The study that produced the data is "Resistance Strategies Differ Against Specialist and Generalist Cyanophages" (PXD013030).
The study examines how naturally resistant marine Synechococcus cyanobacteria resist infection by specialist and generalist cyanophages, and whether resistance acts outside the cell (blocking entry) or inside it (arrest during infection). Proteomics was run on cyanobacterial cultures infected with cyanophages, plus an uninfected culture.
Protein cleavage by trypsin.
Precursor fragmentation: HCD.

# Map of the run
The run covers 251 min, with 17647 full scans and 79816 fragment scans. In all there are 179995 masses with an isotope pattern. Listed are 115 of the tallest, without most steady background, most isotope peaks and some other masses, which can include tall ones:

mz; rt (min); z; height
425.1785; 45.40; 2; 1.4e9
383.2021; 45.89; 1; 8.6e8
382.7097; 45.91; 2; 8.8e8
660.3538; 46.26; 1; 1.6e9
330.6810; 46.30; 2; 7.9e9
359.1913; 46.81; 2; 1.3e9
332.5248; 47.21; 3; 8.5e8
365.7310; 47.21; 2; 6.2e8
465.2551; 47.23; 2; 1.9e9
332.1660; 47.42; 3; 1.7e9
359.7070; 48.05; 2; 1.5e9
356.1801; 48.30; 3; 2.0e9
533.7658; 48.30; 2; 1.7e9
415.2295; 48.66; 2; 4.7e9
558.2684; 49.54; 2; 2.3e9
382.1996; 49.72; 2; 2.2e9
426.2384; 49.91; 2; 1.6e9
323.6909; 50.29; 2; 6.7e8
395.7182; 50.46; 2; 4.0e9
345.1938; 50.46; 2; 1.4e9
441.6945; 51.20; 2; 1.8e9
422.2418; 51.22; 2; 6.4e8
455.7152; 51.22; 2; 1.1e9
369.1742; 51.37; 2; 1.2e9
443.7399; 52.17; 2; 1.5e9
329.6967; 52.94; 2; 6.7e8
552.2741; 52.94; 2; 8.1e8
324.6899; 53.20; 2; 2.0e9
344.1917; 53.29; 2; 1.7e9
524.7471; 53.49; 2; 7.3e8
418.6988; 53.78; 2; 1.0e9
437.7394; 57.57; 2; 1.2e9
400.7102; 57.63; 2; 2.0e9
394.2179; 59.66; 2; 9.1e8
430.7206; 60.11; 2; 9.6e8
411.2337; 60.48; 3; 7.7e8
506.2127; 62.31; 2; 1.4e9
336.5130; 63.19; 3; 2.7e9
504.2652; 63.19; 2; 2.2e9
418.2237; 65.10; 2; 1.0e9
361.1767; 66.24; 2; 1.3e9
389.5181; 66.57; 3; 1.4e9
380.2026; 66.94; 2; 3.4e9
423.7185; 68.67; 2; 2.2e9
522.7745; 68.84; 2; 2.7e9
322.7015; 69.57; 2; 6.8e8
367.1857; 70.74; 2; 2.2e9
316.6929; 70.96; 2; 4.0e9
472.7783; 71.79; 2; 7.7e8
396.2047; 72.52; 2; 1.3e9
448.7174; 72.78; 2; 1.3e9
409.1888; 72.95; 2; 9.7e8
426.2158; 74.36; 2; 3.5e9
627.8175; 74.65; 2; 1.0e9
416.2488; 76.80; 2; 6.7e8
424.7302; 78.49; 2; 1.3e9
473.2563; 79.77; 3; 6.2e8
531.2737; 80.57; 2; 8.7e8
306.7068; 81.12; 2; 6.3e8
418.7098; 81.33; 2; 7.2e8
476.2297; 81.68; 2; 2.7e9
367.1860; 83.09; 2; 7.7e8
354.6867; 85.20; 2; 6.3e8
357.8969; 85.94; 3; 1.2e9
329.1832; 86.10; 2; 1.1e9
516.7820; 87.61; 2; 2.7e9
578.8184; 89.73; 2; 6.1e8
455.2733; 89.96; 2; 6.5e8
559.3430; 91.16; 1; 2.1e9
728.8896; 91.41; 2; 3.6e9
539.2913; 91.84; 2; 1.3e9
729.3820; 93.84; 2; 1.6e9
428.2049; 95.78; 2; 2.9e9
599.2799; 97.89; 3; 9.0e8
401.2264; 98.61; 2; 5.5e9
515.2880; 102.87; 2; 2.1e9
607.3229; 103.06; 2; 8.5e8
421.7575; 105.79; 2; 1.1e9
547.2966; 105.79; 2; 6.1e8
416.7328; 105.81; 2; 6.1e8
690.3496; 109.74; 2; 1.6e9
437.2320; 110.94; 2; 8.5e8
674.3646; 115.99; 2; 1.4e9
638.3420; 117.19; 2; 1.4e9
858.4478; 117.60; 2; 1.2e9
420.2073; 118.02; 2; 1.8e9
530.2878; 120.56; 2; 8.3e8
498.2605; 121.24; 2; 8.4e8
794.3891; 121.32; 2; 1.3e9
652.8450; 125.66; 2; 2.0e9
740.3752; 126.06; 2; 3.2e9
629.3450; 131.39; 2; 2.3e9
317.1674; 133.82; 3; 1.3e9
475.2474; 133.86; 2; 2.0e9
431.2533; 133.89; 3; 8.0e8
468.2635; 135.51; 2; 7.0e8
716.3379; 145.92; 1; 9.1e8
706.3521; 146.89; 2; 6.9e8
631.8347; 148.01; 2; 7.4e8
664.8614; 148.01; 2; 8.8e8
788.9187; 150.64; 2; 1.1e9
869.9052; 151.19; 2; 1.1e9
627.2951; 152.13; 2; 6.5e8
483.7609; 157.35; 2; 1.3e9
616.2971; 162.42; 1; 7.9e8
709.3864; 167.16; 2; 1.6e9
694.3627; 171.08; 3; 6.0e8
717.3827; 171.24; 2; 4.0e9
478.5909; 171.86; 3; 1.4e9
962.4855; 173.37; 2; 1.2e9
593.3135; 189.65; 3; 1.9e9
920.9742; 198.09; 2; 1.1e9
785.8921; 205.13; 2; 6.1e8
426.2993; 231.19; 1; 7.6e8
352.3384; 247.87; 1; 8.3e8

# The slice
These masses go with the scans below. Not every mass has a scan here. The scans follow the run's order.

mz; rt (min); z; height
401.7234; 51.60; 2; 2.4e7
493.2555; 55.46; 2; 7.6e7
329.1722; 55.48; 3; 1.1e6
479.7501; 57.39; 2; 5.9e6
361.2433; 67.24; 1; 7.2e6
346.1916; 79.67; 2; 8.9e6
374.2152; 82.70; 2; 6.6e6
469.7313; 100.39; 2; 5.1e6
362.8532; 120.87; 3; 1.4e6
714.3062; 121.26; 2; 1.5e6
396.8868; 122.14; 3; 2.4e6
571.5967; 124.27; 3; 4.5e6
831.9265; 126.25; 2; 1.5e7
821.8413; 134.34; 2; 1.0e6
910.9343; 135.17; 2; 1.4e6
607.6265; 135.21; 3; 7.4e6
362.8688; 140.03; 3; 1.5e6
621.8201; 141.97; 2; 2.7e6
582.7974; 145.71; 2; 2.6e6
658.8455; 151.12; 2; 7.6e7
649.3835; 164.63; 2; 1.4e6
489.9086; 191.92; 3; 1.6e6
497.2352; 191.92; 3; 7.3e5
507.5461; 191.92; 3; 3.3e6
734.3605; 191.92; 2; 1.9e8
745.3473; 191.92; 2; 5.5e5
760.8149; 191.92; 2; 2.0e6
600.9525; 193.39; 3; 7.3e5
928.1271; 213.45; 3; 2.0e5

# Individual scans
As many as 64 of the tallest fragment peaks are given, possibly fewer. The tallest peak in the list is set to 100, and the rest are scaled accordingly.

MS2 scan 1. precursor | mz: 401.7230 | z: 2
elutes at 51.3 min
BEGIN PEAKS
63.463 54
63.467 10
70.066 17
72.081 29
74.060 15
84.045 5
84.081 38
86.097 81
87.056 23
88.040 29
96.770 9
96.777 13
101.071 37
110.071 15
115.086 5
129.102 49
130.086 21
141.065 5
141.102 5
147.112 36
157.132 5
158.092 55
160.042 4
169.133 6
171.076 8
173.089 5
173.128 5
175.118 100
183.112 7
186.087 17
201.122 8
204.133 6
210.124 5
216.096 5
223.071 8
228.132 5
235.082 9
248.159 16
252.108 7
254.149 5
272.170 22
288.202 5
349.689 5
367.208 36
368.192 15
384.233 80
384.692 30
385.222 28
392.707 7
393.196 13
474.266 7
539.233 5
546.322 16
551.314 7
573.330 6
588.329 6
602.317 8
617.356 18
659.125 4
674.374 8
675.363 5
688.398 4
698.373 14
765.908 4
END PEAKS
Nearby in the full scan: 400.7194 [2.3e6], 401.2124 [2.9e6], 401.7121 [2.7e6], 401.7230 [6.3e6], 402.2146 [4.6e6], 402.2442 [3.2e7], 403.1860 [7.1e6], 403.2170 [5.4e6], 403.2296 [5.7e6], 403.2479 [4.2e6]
Ion assignments: no ion series assigned
Sequences that fit: unknown

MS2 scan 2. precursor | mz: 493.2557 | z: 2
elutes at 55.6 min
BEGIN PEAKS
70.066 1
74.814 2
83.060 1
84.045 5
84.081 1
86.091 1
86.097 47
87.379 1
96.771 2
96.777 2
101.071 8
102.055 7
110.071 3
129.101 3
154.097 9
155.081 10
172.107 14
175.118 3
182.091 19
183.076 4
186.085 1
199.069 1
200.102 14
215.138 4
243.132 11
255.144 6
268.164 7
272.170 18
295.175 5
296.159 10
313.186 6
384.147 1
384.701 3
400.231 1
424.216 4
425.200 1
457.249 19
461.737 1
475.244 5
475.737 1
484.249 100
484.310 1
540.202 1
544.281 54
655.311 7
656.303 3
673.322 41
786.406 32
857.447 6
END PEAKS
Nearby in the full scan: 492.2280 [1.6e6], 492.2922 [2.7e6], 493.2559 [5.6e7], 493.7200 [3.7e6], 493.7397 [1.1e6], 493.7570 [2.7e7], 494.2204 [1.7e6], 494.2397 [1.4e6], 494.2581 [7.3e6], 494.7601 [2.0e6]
Ion assignments: 175.118 (y1+ +R), 272.170 (y2+ +P), 400.231 (y3+ +Q), 457.249 (y4+ +G), 544.281 (y5+ +S), 673.322 (y6+ +E), 786.406 (y7+ +L), 857.447 (y8+ +A), 200.102 (b2+ +QA), 313.186 (b3+ +L), 255.144 (y2-NH3+), 655.311 (y6-H2O+), 656.303 (y6-NH3+), 384.701 (y7-H2O++), 182.091 (b2-H2O+), 183.076 (b2-NH3+), 295.175 (b3-H2O+), 296.159 (b3-NH3+), 424.216 (b4-H2O+), 425.200 (b4-NH3+), 101.071 (a1+), 172.107 (a2+), 484.249 (parent-H2O++), 186.085 (internal GQ), 215.138 (internal LE-CO), 243.132 (internal LE), 70.066 (immonium P), 84.045 (immonium E-H2O), 86.097 (immonium L/I), 102.055 (immonium E)
Sequences that fit:
#1 QALESGQPR (near certain, 99%)

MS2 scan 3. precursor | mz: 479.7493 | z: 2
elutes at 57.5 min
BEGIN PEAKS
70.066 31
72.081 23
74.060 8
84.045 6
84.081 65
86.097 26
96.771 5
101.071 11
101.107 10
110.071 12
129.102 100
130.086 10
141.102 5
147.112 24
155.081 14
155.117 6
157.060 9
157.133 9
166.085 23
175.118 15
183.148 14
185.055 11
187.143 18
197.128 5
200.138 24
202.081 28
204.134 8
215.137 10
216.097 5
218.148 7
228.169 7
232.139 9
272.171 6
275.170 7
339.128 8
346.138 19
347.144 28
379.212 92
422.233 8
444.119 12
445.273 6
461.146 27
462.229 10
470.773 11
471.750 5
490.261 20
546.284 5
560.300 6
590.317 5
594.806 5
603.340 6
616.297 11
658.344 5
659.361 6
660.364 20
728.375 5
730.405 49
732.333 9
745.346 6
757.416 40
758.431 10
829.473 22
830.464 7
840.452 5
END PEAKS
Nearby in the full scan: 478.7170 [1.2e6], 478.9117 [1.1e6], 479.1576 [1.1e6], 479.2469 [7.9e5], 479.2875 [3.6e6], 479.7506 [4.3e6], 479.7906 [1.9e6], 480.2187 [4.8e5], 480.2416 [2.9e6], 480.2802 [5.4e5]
Ion assignments: 147.112 (y1+ +K), 204.134 (y2+ +G), 490.261 (y6+), 603.340 (y7+ +L), 660.364 (y8+ +G), 757.416 (y9+ +P), 379.212 (y9++), 202.081 (b2+ +SN), 129.102 (y1-H2O+), 130.086 (y1-NH3+), 185.055 (b2-NH3+), 339.128 (b4-NH3+), 216.097 (internal TGG), 70.066 (immonium P), 74.060 (immonium T), 84.081 (immonium K-NH3), 86.097 (immonium L/I), 101.107 (immonium K)
Sequences that fit:
#1 SNPGLGATGGK (near certain, 99%)

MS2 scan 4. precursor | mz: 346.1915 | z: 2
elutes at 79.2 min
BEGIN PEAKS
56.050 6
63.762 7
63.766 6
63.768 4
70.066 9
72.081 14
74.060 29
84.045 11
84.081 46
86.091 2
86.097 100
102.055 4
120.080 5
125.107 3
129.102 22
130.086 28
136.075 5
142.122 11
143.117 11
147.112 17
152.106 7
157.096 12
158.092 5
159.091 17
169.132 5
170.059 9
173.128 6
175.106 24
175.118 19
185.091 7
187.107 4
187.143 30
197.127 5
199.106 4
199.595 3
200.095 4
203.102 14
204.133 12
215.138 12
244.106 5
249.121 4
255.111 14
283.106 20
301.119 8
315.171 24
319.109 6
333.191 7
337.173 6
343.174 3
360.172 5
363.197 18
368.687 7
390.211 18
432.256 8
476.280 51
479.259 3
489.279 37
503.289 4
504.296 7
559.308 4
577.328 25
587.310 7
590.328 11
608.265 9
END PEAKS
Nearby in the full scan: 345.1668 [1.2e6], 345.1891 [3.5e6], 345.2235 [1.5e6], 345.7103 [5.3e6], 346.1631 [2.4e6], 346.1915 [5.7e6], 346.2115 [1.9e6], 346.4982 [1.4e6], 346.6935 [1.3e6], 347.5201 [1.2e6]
Ion assignments: 147.112 (y1+ +K), 204.133 (y2+ +G), 476.280 (y5+ +SGK), 590.328 (y6+ +N), 129.102 (y1-H2O+), 130.086 (y1-NH3+), 187.107 (y2-NH3+), 74.060 (a1+), 84.081 (immonium K-NH3)
Sequences that fit:
#1 TNSGKGK (long shot, 35%)
#2 IGSGGTAK at M+1 (long shot, 15%)
More than one peptide fits the precursor and some of the fragments.

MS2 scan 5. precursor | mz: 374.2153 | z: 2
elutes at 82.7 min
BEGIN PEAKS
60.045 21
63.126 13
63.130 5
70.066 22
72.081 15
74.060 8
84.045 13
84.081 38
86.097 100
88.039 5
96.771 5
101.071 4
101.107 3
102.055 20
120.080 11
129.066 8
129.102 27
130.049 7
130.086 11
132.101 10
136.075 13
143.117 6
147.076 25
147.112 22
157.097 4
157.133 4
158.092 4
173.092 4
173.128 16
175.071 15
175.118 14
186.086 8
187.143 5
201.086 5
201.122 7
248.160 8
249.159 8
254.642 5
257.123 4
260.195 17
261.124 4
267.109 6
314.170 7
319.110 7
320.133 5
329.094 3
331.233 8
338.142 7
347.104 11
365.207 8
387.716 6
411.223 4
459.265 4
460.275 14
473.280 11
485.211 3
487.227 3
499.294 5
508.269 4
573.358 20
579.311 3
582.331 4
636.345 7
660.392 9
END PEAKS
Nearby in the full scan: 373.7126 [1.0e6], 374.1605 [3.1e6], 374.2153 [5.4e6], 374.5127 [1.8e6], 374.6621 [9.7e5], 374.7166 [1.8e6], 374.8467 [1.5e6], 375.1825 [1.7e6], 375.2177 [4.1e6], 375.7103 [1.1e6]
Ion assignments: 147.112 (y1+ +K), 260.195 (y2+ +L), 331.233 (y3+ +A), 460.275 (y4+ +E), 573.358 (y5+ +L), 660.392 (y6+ +S), 175.071 (b2+ +SS), 129.102 (y1-H2O+), 130.086 (y1-NH3+), 60.045 (a1+), 147.076 (a2+), 365.207 (parent-H2O++), 314.170 (internal LEA), 84.045 (immonium E-H2O), 84.081 (immonium K-NH3), 86.097 (immonium L/I), 101.107 (immonium K), 102.055 (immonium E)
Sequences that fit:
#1 SSLEALK (near certain, 99%)

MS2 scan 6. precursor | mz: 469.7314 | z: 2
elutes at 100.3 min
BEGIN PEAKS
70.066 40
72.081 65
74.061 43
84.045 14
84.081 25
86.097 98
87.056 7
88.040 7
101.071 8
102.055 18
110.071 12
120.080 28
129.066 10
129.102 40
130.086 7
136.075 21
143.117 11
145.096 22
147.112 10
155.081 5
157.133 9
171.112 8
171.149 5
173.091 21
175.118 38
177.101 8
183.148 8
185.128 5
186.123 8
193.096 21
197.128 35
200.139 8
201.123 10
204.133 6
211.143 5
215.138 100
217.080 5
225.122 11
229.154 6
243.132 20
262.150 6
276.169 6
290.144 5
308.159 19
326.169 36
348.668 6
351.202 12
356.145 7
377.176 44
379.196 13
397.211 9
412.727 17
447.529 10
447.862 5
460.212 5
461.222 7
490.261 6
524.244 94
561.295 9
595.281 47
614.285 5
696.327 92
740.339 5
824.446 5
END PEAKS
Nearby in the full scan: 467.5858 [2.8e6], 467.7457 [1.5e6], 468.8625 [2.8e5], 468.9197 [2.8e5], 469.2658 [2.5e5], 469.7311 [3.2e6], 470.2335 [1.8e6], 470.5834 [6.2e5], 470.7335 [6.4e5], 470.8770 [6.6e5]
Ion assignments: 175.118 (y1+ +R), 290.144 (y2+ +D), 377.176 (y3+ +S), 524.244 (y4+ +F), 595.281 (y5+ +A), 696.327 (y6+ +T), 348.668 (y6++), 243.132 (b2+ +EI), 225.122 (b2-H2O+), 326.169 (b3-H2O+), 397.211 (b4-H2O+), 102.055 (a1+), 215.138 (a2+), 461.222 (parent-NH3++), 145.096 (internal TA-CO), 155.081 (internal TA-H2O), 173.091 (internal TA), 74.061 (immonium T), 84.045 (immonium E-H2O), 86.097 (immonium L/I), 88.040 (immonium D), 120.080 (immonium F)
Sequences that fit:
#1 EITAFSDR (near certain, 99%)

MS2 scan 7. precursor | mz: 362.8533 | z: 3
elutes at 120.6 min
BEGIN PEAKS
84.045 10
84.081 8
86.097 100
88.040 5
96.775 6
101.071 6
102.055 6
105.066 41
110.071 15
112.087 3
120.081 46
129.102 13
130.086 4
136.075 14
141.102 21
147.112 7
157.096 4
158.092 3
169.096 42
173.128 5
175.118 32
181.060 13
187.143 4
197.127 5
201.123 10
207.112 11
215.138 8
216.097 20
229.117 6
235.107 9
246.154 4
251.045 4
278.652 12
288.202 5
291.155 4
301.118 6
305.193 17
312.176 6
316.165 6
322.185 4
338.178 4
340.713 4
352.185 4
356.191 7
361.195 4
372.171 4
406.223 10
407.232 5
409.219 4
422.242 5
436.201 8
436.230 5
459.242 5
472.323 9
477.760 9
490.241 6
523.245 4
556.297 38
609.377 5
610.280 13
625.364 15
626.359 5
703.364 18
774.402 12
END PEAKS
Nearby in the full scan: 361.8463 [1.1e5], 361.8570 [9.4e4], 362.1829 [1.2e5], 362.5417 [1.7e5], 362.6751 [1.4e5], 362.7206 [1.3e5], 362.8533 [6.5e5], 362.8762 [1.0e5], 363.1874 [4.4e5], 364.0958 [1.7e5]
Ion assignments: 175.118 (y1+ +R), 312.176 (y2+ +H), 459.242 (y3+ +F), 556.297 (y4+ +P), 278.652 (y4++), 703.364 (y5+ +F), 352.185 (y5++), 774.402 (y6+ +A), 436.230 (y7++ +P), 291.155 (y7+++), 216.097 (b2+ +SQ), 158.092 (y1-NH3+), 316.165 (internal PAF), 84.045 (immonium Q-NH3), 101.071 (immonium Q), 110.071 (immonium H), 112.087 (immonium R-NH3), 120.081 (immonium F)
Sequences that fit:
#1 SQPAFPFHR (near certain, 99%)

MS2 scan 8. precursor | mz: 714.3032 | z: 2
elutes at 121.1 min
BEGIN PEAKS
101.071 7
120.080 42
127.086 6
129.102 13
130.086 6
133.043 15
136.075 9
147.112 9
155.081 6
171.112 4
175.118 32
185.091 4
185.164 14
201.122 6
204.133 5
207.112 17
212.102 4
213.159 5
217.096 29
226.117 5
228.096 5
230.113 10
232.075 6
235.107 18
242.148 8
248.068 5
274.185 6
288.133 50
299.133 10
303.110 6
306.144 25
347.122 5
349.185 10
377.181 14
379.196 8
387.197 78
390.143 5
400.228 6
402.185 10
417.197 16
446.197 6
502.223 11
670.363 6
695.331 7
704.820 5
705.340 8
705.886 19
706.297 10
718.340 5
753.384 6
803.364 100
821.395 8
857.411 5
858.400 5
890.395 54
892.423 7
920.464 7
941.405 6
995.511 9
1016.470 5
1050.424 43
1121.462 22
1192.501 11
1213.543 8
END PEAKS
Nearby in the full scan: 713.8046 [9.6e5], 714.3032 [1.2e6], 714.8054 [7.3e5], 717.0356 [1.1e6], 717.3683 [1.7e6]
Ion assignments: 175.118 (y1+ +R), 387.197 (y3+ +PD), 502.223 (y4+ +D), 803.364 (y7+ +PGF), 402.185 (y7++), 890.395 (y8+ +S), 1050.424 (y9+ +C[+57.0215]), 1121.462 (y10+ +A), 1192.501 (y11+ +A), 235.107 (b2+ +FS), 306.144 (b3+ +A), 377.181 (b4+ +A), 217.096 (b2-H2O+), 288.133 (b3-H2O+), 207.112 (a2+), 349.185 (a4+), 127.086 (internal PG-CO), 155.081 (internal PG), 185.091 (internal SP), 212.102 (internal SAA-H2O), 230.113 (internal SAA), 232.075 (internal AC[+57.0215]), 248.068 (internal C[+57.0215]S), 303.110 (internal AAC[+57.0215]), 390.143 (internal SAAC[+57.0215]), 120.080 (immonium F), 133.043 (immonium C(cam))
Sequences that fit:
#1 FSAAC[+57.0215]SPGFDPDR at M+1 (near certain, 99%)

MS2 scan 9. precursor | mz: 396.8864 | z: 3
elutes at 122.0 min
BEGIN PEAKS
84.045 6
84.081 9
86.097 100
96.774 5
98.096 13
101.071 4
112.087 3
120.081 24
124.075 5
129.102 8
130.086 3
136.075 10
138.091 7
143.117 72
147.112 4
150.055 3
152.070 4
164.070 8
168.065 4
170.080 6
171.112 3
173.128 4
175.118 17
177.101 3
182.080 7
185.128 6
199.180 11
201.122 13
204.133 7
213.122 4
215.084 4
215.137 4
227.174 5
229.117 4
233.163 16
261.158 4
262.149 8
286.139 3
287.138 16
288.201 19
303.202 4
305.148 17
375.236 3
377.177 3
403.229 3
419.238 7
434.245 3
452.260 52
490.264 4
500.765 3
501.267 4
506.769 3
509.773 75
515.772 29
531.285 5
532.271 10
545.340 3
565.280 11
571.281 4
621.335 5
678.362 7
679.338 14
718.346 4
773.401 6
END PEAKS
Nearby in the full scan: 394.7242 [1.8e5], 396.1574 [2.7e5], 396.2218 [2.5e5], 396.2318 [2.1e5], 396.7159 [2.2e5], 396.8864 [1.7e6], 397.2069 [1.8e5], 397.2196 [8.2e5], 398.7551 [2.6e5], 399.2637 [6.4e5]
Ion assignments: 175.118 (y1+ +R), 419.238 (y3+ +PF), 452.260 (y7++), 509.773 (y8++ +D), 171.112 (b1+ +[+57.0215]-I), 286.139 (b2+ +D), 773.401 (y6-NH3+), 500.765 (y8-H2O++), 143.117 (a1+), 173.128 (internal LS-CO), 201.122 (internal LS), 229.117 (internal DL), 84.045 (immonium Q-NH3), 86.097 (immonium L/I), 101.071 (immonium Q), 112.087 (immonium R-NH3), 120.081 (immonium F)
Sequences that fit:
#1 [+57.0215]-IDLSQRPFR (very likely, 85%)

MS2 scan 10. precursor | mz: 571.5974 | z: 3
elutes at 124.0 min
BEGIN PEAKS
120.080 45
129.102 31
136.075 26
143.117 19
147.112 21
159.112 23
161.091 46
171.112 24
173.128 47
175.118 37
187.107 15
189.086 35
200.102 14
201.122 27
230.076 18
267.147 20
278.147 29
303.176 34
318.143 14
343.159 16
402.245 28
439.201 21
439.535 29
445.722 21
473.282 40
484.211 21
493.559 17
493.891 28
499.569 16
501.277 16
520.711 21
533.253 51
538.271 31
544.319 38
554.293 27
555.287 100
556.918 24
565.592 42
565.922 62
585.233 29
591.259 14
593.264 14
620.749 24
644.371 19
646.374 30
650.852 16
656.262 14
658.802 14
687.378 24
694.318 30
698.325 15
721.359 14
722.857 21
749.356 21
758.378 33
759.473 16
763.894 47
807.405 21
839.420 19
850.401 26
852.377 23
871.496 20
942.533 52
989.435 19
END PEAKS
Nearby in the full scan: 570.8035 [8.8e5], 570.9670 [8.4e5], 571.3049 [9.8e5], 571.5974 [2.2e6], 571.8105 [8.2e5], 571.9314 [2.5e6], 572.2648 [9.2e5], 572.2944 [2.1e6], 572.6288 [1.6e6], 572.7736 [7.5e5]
Ion assignments: 175.118 (y1+ +R), 303.176 (y3+ +GA), 402.245 (y4+ +V), 473.282 (y5+ +A), 544.319 (y6+ +A), 591.259 (y12++), 698.325 (y14++ +TI), 499.569 (y15+++ +T), 533.253 (y16+++ +T), 189.086 (a2+), 565.592 (parent-H2O+++), 565.922 (parent-NH3+++)
Sequences that fit:
#1 DTTTIVAEGNEAAVGAR and a calcium ion in place of two protons (+37.947 Da), position not fixed by the fragments (toss-up, 40%)

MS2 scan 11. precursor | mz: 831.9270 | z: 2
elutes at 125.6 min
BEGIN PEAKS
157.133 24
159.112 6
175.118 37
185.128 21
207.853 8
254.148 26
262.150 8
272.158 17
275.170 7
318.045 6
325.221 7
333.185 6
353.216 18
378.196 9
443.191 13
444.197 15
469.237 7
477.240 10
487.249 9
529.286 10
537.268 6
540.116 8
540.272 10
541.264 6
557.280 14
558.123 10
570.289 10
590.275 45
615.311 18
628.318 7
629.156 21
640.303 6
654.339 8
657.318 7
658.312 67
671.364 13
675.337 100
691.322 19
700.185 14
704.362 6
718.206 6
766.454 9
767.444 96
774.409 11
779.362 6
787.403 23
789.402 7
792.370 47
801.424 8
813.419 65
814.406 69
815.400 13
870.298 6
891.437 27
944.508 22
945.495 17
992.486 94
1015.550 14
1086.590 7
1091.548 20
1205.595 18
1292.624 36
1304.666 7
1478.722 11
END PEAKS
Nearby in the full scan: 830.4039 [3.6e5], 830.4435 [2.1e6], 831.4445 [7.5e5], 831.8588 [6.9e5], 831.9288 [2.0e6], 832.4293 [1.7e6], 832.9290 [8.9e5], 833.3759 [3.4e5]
Ion assignments: 378.196 (y4+), 590.275 (y6+ +PD), 691.322 (y7+ +T), 792.370 (y8+ +T), 891.437 (y9+ +V), 992.486 (y10+ +T), 1091.548 (y11+ +V), 1205.595 (y12+ +N), 1292.624 (y13+ +S), 1478.722 (y15+ +SV), 185.128 (b2+ +AI), 272.158 (b3+ +S), 671.364 (b7+), 787.403 (y16-H2O++), 254.148 (b3-H2O+), 353.216 (b4-H2O+), 654.339 (b7-NH3+), 157.133 (a2+)
Sequences that fit:
#1 AISVSNVTVTTPDGSSK (near certain, 99%)

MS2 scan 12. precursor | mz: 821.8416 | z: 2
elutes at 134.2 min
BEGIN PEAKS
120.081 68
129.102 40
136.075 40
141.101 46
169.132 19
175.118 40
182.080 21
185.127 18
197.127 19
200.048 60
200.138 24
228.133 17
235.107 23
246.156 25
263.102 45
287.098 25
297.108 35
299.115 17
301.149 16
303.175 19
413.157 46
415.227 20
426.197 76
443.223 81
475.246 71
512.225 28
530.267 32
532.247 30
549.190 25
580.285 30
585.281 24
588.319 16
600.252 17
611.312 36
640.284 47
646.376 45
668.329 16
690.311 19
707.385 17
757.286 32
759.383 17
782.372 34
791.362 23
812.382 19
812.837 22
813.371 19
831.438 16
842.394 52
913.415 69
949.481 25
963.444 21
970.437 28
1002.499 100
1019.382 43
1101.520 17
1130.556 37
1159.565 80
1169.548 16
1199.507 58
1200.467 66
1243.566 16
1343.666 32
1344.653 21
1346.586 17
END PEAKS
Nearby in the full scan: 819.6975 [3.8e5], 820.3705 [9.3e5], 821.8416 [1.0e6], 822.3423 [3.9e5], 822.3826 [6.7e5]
Ion assignments: 182.080 (y1+ +Y), 297.108 (y2+ +D), 1200.467 (y13+), 301.149 (b2+ +KD[+57.0215]), 443.223 (b4+ +AA), 611.312 (b6+ +PA), 668.329 (b7+ +G), 782.372 (b9+ +GG), 913.415 (b10+ +M), 970.437 (b11+ +G), 1199.507 (b14+ +GGD), 600.252 (b14++), 1346.586 (b15+ +F), 426.197 (b4-NH3+), 415.227 (a4+), 812.837 (parent-H2O++), 287.098 (internal GGGD), 120.081 (immonium F), 136.075 (immonium Y)
Sequences that fit:
#1 KD[+57.0215]AAPAGGGMGGGDFDY (toss-up, 45%)
#2 [+57.0215]-KDAAPAGGGMGGGDFDY (long shot, 15%)
#3 K[+57.0215]DAAPAGGGMGGGDFDY (long shot, 15%)
The site of the modification is ambiguous.

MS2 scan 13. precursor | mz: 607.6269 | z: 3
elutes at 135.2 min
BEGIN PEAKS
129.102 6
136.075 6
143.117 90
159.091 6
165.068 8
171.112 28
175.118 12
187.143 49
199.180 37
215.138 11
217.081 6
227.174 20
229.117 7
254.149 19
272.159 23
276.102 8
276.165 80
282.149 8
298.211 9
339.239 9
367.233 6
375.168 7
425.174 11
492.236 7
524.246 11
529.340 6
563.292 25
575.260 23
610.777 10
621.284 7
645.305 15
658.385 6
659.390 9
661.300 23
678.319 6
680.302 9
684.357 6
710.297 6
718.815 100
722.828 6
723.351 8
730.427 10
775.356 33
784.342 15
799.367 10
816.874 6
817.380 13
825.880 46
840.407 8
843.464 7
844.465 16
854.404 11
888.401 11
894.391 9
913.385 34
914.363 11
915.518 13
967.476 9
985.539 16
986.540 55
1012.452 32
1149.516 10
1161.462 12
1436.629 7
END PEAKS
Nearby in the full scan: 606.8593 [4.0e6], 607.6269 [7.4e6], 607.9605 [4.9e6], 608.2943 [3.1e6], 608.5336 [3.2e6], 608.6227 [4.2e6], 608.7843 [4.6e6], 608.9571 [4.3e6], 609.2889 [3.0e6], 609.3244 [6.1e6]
Ion assignments: 175.118 (y1+ +R), 276.165 (y2+ +T), 492.236 (y4+ +TD), 621.284 (y5+ +E), 784.342 (y6+ +Y), 913.385 (y7+ +E), 1012.452 (y8+ +V), 1149.516 (y9+ +H), 575.260 (y9++), 610.777 (y10++ +A), 661.300 (y11++ +T), 1436.629 (y12+ +N[+0.9840]), 718.815 (y12++), 775.356 (y13++ +I), 825.880 (y14++ +T), 171.112 (b2+ +GI), 272.159 (b3+ +T), 710.297 (y12-NH3++), 816.874 (y14-H2O++), 254.149 (b3-H2O+), 367.233 (b4-H2O+), 143.117 (a2+), 187.143 (internal IT-CO), 215.138 (internal IT), 217.081 (internal N[+0.9840]T), 229.117 (internal IN[+0.9840]), 425.174 (internal N[+0.9840]TAH), 136.075 (immonium Y)
Sequences that fit:
#1 GITIN[+0.9840]TAHVEYETDTR (near certain, 99%)

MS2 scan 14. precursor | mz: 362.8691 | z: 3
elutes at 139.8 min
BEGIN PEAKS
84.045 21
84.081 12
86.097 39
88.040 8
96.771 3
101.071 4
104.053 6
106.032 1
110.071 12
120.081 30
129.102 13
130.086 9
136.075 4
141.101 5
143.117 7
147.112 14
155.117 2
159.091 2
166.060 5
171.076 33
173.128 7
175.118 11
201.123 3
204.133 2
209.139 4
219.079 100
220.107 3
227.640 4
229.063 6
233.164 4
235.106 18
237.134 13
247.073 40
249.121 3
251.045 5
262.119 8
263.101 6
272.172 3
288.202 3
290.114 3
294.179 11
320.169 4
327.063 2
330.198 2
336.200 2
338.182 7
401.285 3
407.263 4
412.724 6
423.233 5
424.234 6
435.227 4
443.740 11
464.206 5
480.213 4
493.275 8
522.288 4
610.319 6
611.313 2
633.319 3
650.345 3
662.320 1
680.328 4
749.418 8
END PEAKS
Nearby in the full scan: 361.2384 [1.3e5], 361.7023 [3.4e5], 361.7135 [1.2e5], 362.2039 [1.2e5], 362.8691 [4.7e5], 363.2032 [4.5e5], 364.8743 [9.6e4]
Ion assignments: 147.112 (y1+ +K), 294.179 (y2+ +F), 407.263 (y3+ +L), 204.133 (y3++), 522.288 (y4+ +D), 650.345 (y5+ +Q), 749.418 (y6+ +V), 443.740 (y7++ +H), 493.275 (y8++ +V), 201.123 (b2+ +TV), 338.182 (b3+ +H), 680.328 (b6+ +VQD), 129.102 (y1-H2O+), 130.086 (y1-NH3+), 633.319 (y5-NH3+), 435.227 (y7-NH3++), 320.169 (b3-H2O+), 662.320 (b6-H2O+), 173.128 (a2+), 336.200 (internal VHV), 84.045 (immonium Q-NH3), 84.081 (immonium K-NH3), 86.097 (immonium L/I), 88.040 (immonium D), 101.071 (immonium Q), 110.071 (immonium H), 120.081 (immonium F)
Sequences that fit:
#1 TVHVQDLFK (near certain, 99%)

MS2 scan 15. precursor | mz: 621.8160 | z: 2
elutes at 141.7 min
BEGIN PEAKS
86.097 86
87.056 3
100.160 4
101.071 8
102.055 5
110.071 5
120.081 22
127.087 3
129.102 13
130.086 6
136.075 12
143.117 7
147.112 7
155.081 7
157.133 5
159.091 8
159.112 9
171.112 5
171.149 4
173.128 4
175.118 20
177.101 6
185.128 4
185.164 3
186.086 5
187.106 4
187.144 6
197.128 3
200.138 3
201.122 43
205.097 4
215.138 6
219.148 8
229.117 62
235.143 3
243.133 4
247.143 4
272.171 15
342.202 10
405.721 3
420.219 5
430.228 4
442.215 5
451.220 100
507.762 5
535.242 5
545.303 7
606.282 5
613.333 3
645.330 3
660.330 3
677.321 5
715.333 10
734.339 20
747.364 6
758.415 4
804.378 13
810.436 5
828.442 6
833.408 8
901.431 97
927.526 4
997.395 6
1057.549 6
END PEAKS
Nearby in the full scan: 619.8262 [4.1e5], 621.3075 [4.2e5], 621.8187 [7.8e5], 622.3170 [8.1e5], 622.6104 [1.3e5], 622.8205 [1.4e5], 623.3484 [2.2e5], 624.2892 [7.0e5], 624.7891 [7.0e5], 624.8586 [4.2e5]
Ion assignments: 175.118 (y1+ +R), 545.303 (y4+ +ELQ), 660.330 (y5+ +D), 747.364 (y6+ +S), 804.378 (y7+ +G), 901.431 (y8+ +P), 451.220 (y8++), 507.762 (y9++ +I), 229.117 (b2+ +DL), 342.202 (b3+ +I), 442.215 (y8-H2O++), 201.122 (a2+), 127.087 (internal PG-CO), 155.081 (internal PG), 215.138 (internal EL-CO), 243.133 (internal EL), 86.097 (immonium L/I), 101.071 (immonium Q), 102.055 (immonium E)
Sequences that fit:
#1 DLIPGSDELQR (near certain, 99%)

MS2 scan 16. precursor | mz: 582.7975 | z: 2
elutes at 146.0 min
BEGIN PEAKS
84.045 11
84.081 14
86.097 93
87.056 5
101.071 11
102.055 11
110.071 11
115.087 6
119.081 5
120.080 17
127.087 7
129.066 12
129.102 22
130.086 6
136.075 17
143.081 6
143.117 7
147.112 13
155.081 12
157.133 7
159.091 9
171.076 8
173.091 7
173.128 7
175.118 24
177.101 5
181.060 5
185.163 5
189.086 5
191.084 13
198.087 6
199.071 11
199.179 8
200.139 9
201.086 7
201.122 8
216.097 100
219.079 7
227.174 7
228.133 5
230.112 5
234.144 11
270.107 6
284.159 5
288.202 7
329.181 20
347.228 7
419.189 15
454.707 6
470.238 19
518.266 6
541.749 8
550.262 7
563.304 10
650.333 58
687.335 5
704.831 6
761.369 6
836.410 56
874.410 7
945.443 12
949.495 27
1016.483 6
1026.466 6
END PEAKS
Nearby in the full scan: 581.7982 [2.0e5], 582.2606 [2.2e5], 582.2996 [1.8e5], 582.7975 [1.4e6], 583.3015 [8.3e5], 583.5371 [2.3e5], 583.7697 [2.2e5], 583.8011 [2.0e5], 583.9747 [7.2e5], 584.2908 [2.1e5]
Ion assignments: 147.112 (y1+ +K), 234.144 (y2+ +S), 347.228 (y3+ +L), 563.304 (y5+ +SE), 650.333 (y6+ +S), 836.410 (y7+ +W), 949.495 (y8+ +L), 216.097 (b2+ +TN), 329.181 (b3+ +L), 129.102 (y1-H2O+), 130.086 (y1-NH3+), 198.087 (b2-H2O+), 199.071 (b2-NH3+), 173.128 (internal LS-CO), 200.139 (internal NL-CO), 201.122 (internal LS), 228.133 (internal NL), 84.045 (immonium E-H2O), 84.081 (immonium K-NH3), 86.097 (immonium L/I), 87.056 (immonium N), 102.055 (immonium E), 159.091 (immonium W)
Sequences that fit:
#1 TNLWSSELSK (near certain, 99%)

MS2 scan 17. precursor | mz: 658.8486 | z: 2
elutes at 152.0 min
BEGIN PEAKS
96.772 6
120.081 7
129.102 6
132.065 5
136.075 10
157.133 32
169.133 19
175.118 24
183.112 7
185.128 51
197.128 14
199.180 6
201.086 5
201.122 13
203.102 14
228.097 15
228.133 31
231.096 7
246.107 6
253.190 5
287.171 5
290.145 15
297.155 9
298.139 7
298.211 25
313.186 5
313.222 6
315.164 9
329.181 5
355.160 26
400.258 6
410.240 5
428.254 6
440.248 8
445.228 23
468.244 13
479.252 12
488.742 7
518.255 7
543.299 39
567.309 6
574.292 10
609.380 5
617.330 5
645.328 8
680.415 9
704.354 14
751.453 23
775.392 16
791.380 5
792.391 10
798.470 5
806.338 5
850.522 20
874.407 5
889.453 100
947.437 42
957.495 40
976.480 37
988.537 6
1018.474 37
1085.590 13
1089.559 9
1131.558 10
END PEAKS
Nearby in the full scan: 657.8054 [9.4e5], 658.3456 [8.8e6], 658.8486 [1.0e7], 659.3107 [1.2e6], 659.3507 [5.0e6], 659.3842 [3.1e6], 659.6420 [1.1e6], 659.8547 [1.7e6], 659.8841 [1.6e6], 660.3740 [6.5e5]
Ion assignments: 175.118 (y1+ +R), 290.145 (y2+ +D), 574.292 (y5+ +GQV), 645.328 (y6+ +A), 792.391 (y7+ +F), 889.453 (y8+ +P), 445.228 (y8++), 976.480 (y9+ +S), 488.742 (y9++), 1089.559 (y10+ +L), 228.133 (b3+ +AGV), 410.240 (b5-H2O+), 120.081 (immonium F)
Sequences that fit:
#1 AGVLSPFAGQVDR (near certain, 99%)

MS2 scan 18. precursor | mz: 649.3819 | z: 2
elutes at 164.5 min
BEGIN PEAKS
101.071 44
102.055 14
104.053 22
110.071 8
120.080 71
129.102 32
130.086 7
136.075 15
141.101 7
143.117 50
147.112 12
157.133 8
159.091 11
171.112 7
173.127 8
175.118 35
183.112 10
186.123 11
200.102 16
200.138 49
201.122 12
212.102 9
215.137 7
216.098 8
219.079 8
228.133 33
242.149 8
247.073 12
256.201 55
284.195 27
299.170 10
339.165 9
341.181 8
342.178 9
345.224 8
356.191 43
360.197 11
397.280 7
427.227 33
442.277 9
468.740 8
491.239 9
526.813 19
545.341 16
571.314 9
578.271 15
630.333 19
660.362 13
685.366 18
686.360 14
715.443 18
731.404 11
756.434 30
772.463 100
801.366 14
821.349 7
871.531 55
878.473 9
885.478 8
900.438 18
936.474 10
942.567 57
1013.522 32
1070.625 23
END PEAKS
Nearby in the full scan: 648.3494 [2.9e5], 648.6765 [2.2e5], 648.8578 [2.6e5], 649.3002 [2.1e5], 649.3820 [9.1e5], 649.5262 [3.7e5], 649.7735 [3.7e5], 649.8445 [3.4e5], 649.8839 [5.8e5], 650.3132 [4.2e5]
Ion assignments: 175.118 (y1+ +R), 345.224 (y3+ +VA), 545.341 (y5+ +SL), 715.443 (y7+ +GL), 772.463 (y8+ +G), 871.531 (y9+ +V), 942.567 (y10+ +A), 1070.625 (y11+ +Q), 228.133 (b2+ +NL), 356.191 (b3+ +Q), 427.227 (b4+ +A), 526.813 (y11-H2O++), 339.165 (b3-NH3+), 200.138 (a2+), 284.195 (internal LVA), 299.170 (internal QAV), 101.071 (immonium Q)
Sequences that fit:
#1 NLQAVGGLSLVAR (near certain, 99%)

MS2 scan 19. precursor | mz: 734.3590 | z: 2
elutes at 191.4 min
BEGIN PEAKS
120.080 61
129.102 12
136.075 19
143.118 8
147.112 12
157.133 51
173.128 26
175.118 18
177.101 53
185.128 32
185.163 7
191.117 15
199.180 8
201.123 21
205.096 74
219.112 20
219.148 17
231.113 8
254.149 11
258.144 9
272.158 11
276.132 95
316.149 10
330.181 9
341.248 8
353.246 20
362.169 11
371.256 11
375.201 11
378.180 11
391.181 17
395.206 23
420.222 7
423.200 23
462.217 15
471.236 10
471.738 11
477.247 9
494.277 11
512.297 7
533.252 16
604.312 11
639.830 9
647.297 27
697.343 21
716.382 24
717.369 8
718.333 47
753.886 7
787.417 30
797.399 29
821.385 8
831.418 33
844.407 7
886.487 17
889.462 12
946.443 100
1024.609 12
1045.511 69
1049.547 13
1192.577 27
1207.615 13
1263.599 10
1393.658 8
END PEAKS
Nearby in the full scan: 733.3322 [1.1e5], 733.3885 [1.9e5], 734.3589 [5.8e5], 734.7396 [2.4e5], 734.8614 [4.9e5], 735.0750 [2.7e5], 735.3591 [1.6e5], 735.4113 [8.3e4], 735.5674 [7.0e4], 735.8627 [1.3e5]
Ion assignments: 147.112 (y1+ +K), 391.181 (y3+ +DE), 462.217 (y4+ +A), 533.252 (y5+ +A), 647.297 (y6+ +N), 718.333 (y7+ +A), 831.418 (y8+ +L), 946.443 (y9+ +D), 1045.511 (y10+ +V), 205.096 (b2+ +GF), 276.132 (b3+ +A), 423.200 (b4+ +F), 129.102 (y1-H2O+), 258.144 (y2-H2O+), 1393.658 (y13-NH3+), 177.101 (a2+), 395.206 (a4+), 157.133 (internal LA-CO), 185.128 (internal LA), 191.117 (internal FA-CO), 219.112 (internal FA), 362.169 (internal FVD), 120.080 (immonium F)
Sequences that fit:
#1 GFAFVDLANAADEK (near certain, 99%)

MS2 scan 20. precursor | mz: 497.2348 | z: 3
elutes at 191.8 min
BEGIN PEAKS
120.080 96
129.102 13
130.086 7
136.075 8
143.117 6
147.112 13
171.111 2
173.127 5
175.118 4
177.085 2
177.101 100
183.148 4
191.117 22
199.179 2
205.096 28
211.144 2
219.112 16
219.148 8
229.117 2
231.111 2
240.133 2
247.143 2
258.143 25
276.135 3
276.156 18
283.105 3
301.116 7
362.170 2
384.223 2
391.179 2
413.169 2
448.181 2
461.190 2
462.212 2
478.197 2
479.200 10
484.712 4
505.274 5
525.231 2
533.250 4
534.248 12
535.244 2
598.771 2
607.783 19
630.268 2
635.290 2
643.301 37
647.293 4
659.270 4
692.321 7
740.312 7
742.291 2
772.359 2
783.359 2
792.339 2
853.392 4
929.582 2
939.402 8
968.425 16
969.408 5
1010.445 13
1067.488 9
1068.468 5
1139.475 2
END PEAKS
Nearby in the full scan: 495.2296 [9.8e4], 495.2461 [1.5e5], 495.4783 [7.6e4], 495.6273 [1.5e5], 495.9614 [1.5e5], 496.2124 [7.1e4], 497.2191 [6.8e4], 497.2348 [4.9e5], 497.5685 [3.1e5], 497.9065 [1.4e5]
Relative to scan 19, this peptide measures about 21.98 Da heavier. Shared peaks include that scan's b2+, b3+, y1+, y3+, y4+, y5+ and y6+. Moved by the same mass: scan 19's y9+ to 968.425, y10+ to 1067.488.
Ion assignments: 147.112 (y1+ +K), 276.156 (y2+ +E), 391.179 (y3+ +D), 462.212 (y4+ +A), 533.250 (y5+ +A), 647.293 (y6+ +N), 968.425 (y9+ +D[+21.9819]LA), 484.712 (y9++), 1067.488 (y10+ +V), 534.248 (y10++), 607.783 (y11++ +F), 643.301 (y12++ +A), 205.096 (b2+ +GF), 276.135 (b3+ +A), 659.270 (b6+ +FVD[+21.9819]), 772.359 (b7+ +L), 129.102 (y1-H2O+), 130.086 (y1-NH3+), 258.143 (y2-H2O+), 630.268 (y6-NH3+), 598.771 (y11-H2O++), 1010.445 (b10-H2O+), 177.101 (a2+), 191.117 (internal FA-CO), 219.112 (internal FA), 219.148 (internal FV-CO), 247.143 (internal FV), 120.080 (immonium F)
Sequences that fit:
#1 GFAFVDLANAADEK with a sodium ion in place of a proton (+21.982 Da) (unlocalised) (very likely, 90%)

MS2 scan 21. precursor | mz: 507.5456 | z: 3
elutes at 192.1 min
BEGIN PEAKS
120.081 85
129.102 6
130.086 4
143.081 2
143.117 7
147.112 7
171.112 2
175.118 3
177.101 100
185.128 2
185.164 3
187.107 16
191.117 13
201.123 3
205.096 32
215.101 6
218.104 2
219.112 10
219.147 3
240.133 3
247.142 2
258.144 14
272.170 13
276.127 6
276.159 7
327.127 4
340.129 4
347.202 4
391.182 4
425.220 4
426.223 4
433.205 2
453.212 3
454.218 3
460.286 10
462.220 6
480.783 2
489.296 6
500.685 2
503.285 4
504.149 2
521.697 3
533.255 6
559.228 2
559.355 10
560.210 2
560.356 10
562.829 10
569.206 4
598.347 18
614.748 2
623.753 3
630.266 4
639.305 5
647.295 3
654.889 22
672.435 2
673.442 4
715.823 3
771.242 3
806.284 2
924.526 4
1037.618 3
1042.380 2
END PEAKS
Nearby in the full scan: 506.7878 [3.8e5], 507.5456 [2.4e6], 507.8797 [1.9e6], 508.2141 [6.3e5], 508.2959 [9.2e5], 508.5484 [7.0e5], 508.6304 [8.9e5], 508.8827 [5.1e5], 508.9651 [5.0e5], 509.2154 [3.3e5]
Compared with scan 19, the neutral mass is about 52.91 Da heavier. Shared peaks include scan 19's b2+, y1+, y3+, y4+, y5+ and y6+.
Ion assignments: 147.112 (y1+ +K), 276.159 (y2+ +E), 391.182 (y3+ +D), 462.220 (y4+ +A), 533.255 (y5+ +A), 647.295 (y6+ +N), 205.096 (b2+ +GF), 129.102 (y1-H2O+), 130.086 (y1-NH3+), 258.144 (y2-H2O+), 630.266 (y6-NH3+), 1042.380 (b10-NH3+), 177.101 (a2+), 143.081 (internal AA), 185.128 (internal LA), 191.117 (internal FA-CO), 219.112 (internal FA), 219.147 (internal FV-CO), 247.142 (internal FV), 120.081 (immonium F)
Sequences that fit:
#1 GFAFVDLANAADEK with an iron(III) ion in place of three protons (+52.911 Da); the site is not settled (very likely, 90%)

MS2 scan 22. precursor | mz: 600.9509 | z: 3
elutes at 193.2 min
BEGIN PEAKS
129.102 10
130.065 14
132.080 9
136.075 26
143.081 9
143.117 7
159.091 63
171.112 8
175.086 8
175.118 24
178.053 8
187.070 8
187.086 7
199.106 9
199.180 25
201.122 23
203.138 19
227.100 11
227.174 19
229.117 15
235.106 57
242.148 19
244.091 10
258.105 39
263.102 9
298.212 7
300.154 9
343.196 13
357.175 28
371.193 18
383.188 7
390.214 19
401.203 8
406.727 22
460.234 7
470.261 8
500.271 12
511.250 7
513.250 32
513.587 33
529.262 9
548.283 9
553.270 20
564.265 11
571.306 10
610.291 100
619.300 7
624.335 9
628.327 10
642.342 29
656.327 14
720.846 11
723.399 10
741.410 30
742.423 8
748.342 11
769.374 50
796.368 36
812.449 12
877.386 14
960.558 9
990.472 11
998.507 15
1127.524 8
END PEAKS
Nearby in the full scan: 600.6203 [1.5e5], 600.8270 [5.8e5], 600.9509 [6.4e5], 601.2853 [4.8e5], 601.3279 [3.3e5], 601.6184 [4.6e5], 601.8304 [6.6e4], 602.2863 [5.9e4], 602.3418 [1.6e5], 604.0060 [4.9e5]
Ion assignments: 175.118 (y1+ +R), 553.270 (y4+ +YSQ), 610.291 (y5+ +G), 796.368 (y6+ +W), 227.174 (b2+ +IL), 298.212 (b3+ +A), 199.180 (a2+), 136.075 (immonium Y), 159.091 (immonium W)
Sequences that fit:
#1 ILAWYDNEWGYSQR (near certain, 98%)
Another precursor seems to contribute: DFPELAHLEESELDR/3 at m/z 600.62, with 263.102 (b2+), 619.300 (y5+), 748.342 (y6+), 877.386 (y7+), 990.472 (y8+), 1127.524 (y9+)

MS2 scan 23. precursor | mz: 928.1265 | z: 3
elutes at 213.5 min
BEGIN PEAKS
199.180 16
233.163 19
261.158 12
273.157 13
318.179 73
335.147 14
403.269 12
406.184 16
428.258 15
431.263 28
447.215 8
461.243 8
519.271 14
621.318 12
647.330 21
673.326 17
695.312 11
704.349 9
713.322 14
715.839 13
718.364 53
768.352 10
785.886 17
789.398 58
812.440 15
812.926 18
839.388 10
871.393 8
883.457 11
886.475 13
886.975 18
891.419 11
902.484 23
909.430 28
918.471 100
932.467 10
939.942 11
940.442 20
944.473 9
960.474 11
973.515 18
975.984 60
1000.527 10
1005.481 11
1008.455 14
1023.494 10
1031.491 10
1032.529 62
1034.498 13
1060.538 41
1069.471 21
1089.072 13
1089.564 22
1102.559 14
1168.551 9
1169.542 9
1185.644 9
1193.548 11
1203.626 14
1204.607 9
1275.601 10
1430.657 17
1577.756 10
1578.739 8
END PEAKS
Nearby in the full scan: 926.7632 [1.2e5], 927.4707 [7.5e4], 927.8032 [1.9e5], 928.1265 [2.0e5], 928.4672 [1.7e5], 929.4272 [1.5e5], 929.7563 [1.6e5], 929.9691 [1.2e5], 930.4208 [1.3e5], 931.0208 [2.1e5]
Ion assignments: 335.147 (y2+ +C[+57.0215]R), 406.184 (y3+ +A), 519.271 (y4+ +L), 647.330 (y5+ +Q), 718.364 (y6+ +A), 789.398 (y7+ +A), 902.484 (y8+ +L), 973.515 (y9+ +A), 1102.559 (y10+ +E), 932.467 (b8+), 1060.538 (b9+ +Q), 715.839 (b13++), 1577.756 (b14+ +F), 939.942 (b17++ +TEA), 1023.494 (b19-NH3++), 940.442 (b17++ 13C)
Sequences that fit:
#1 SVITRPDYQPSDAFTEALAAQLAC[+57.0215]R at M+2 (near certain, 99%)

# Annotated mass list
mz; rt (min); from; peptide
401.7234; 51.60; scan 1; unknown
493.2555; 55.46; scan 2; QALESGQPR
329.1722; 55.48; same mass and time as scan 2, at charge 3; QALESGQPR
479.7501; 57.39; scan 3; SNPGLGATGGK
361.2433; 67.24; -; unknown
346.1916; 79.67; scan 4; TNSGKGK (only a guess)
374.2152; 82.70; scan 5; SSLEALK
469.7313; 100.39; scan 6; EITAFSDR
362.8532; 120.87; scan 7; SQPAFPFHR
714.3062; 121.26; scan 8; FSAAC[+57.0215]SPGFDPDR at M+1
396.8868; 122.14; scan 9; [+57.0215]-IDLSQRPFR
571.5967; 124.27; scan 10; DTTTIVAEGNEAAVGAR and a calcium ion in place of two protons (+37.947 Da), position not fixed by the fragments (only a guess)
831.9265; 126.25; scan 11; AISVSNVTVTTPDGSSK
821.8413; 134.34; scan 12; KD[+57.0215]AAPAGGGMGGGDFDY (only a guess)
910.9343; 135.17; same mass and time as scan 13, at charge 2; GITIN[+0.9840]TAHVEYETDTR
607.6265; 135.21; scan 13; GITIN[+0.9840]TAHVEYETDTR
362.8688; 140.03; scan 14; TVHVQDLFK
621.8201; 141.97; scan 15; DLIPGSDELQR
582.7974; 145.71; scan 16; TNLWSSELSK
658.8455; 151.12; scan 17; AGVLSPFAGQVDR
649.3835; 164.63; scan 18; NLQAVGGLSLVAR
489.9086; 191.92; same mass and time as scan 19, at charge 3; GFAFVDLANAADEK
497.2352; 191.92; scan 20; GFAFVDLANAADEK, carrying a sodium ion in place of a proton (+21.982 Da) at an undetermined site
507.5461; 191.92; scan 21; GFAFVDLANAADEK with an iron(III) ion in place of three protons (+52.911 Da) (unlocalised)
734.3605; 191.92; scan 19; GFAFVDLANAADEK
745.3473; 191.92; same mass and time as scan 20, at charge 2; GFAFVDLANAADEK with a sodium ion in place of a proton (+21.982 Da); the site is not settled
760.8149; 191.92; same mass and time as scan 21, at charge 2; GFAFVDLANAADEK with an iron(III) ion in place of three protons (+52.911 Da) (unlocalised)
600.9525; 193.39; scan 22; ILAWYDNEWGYSQR
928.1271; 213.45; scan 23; SVITRPDYQPSDAFTEALAAQLAC[+57.0215]R at M+2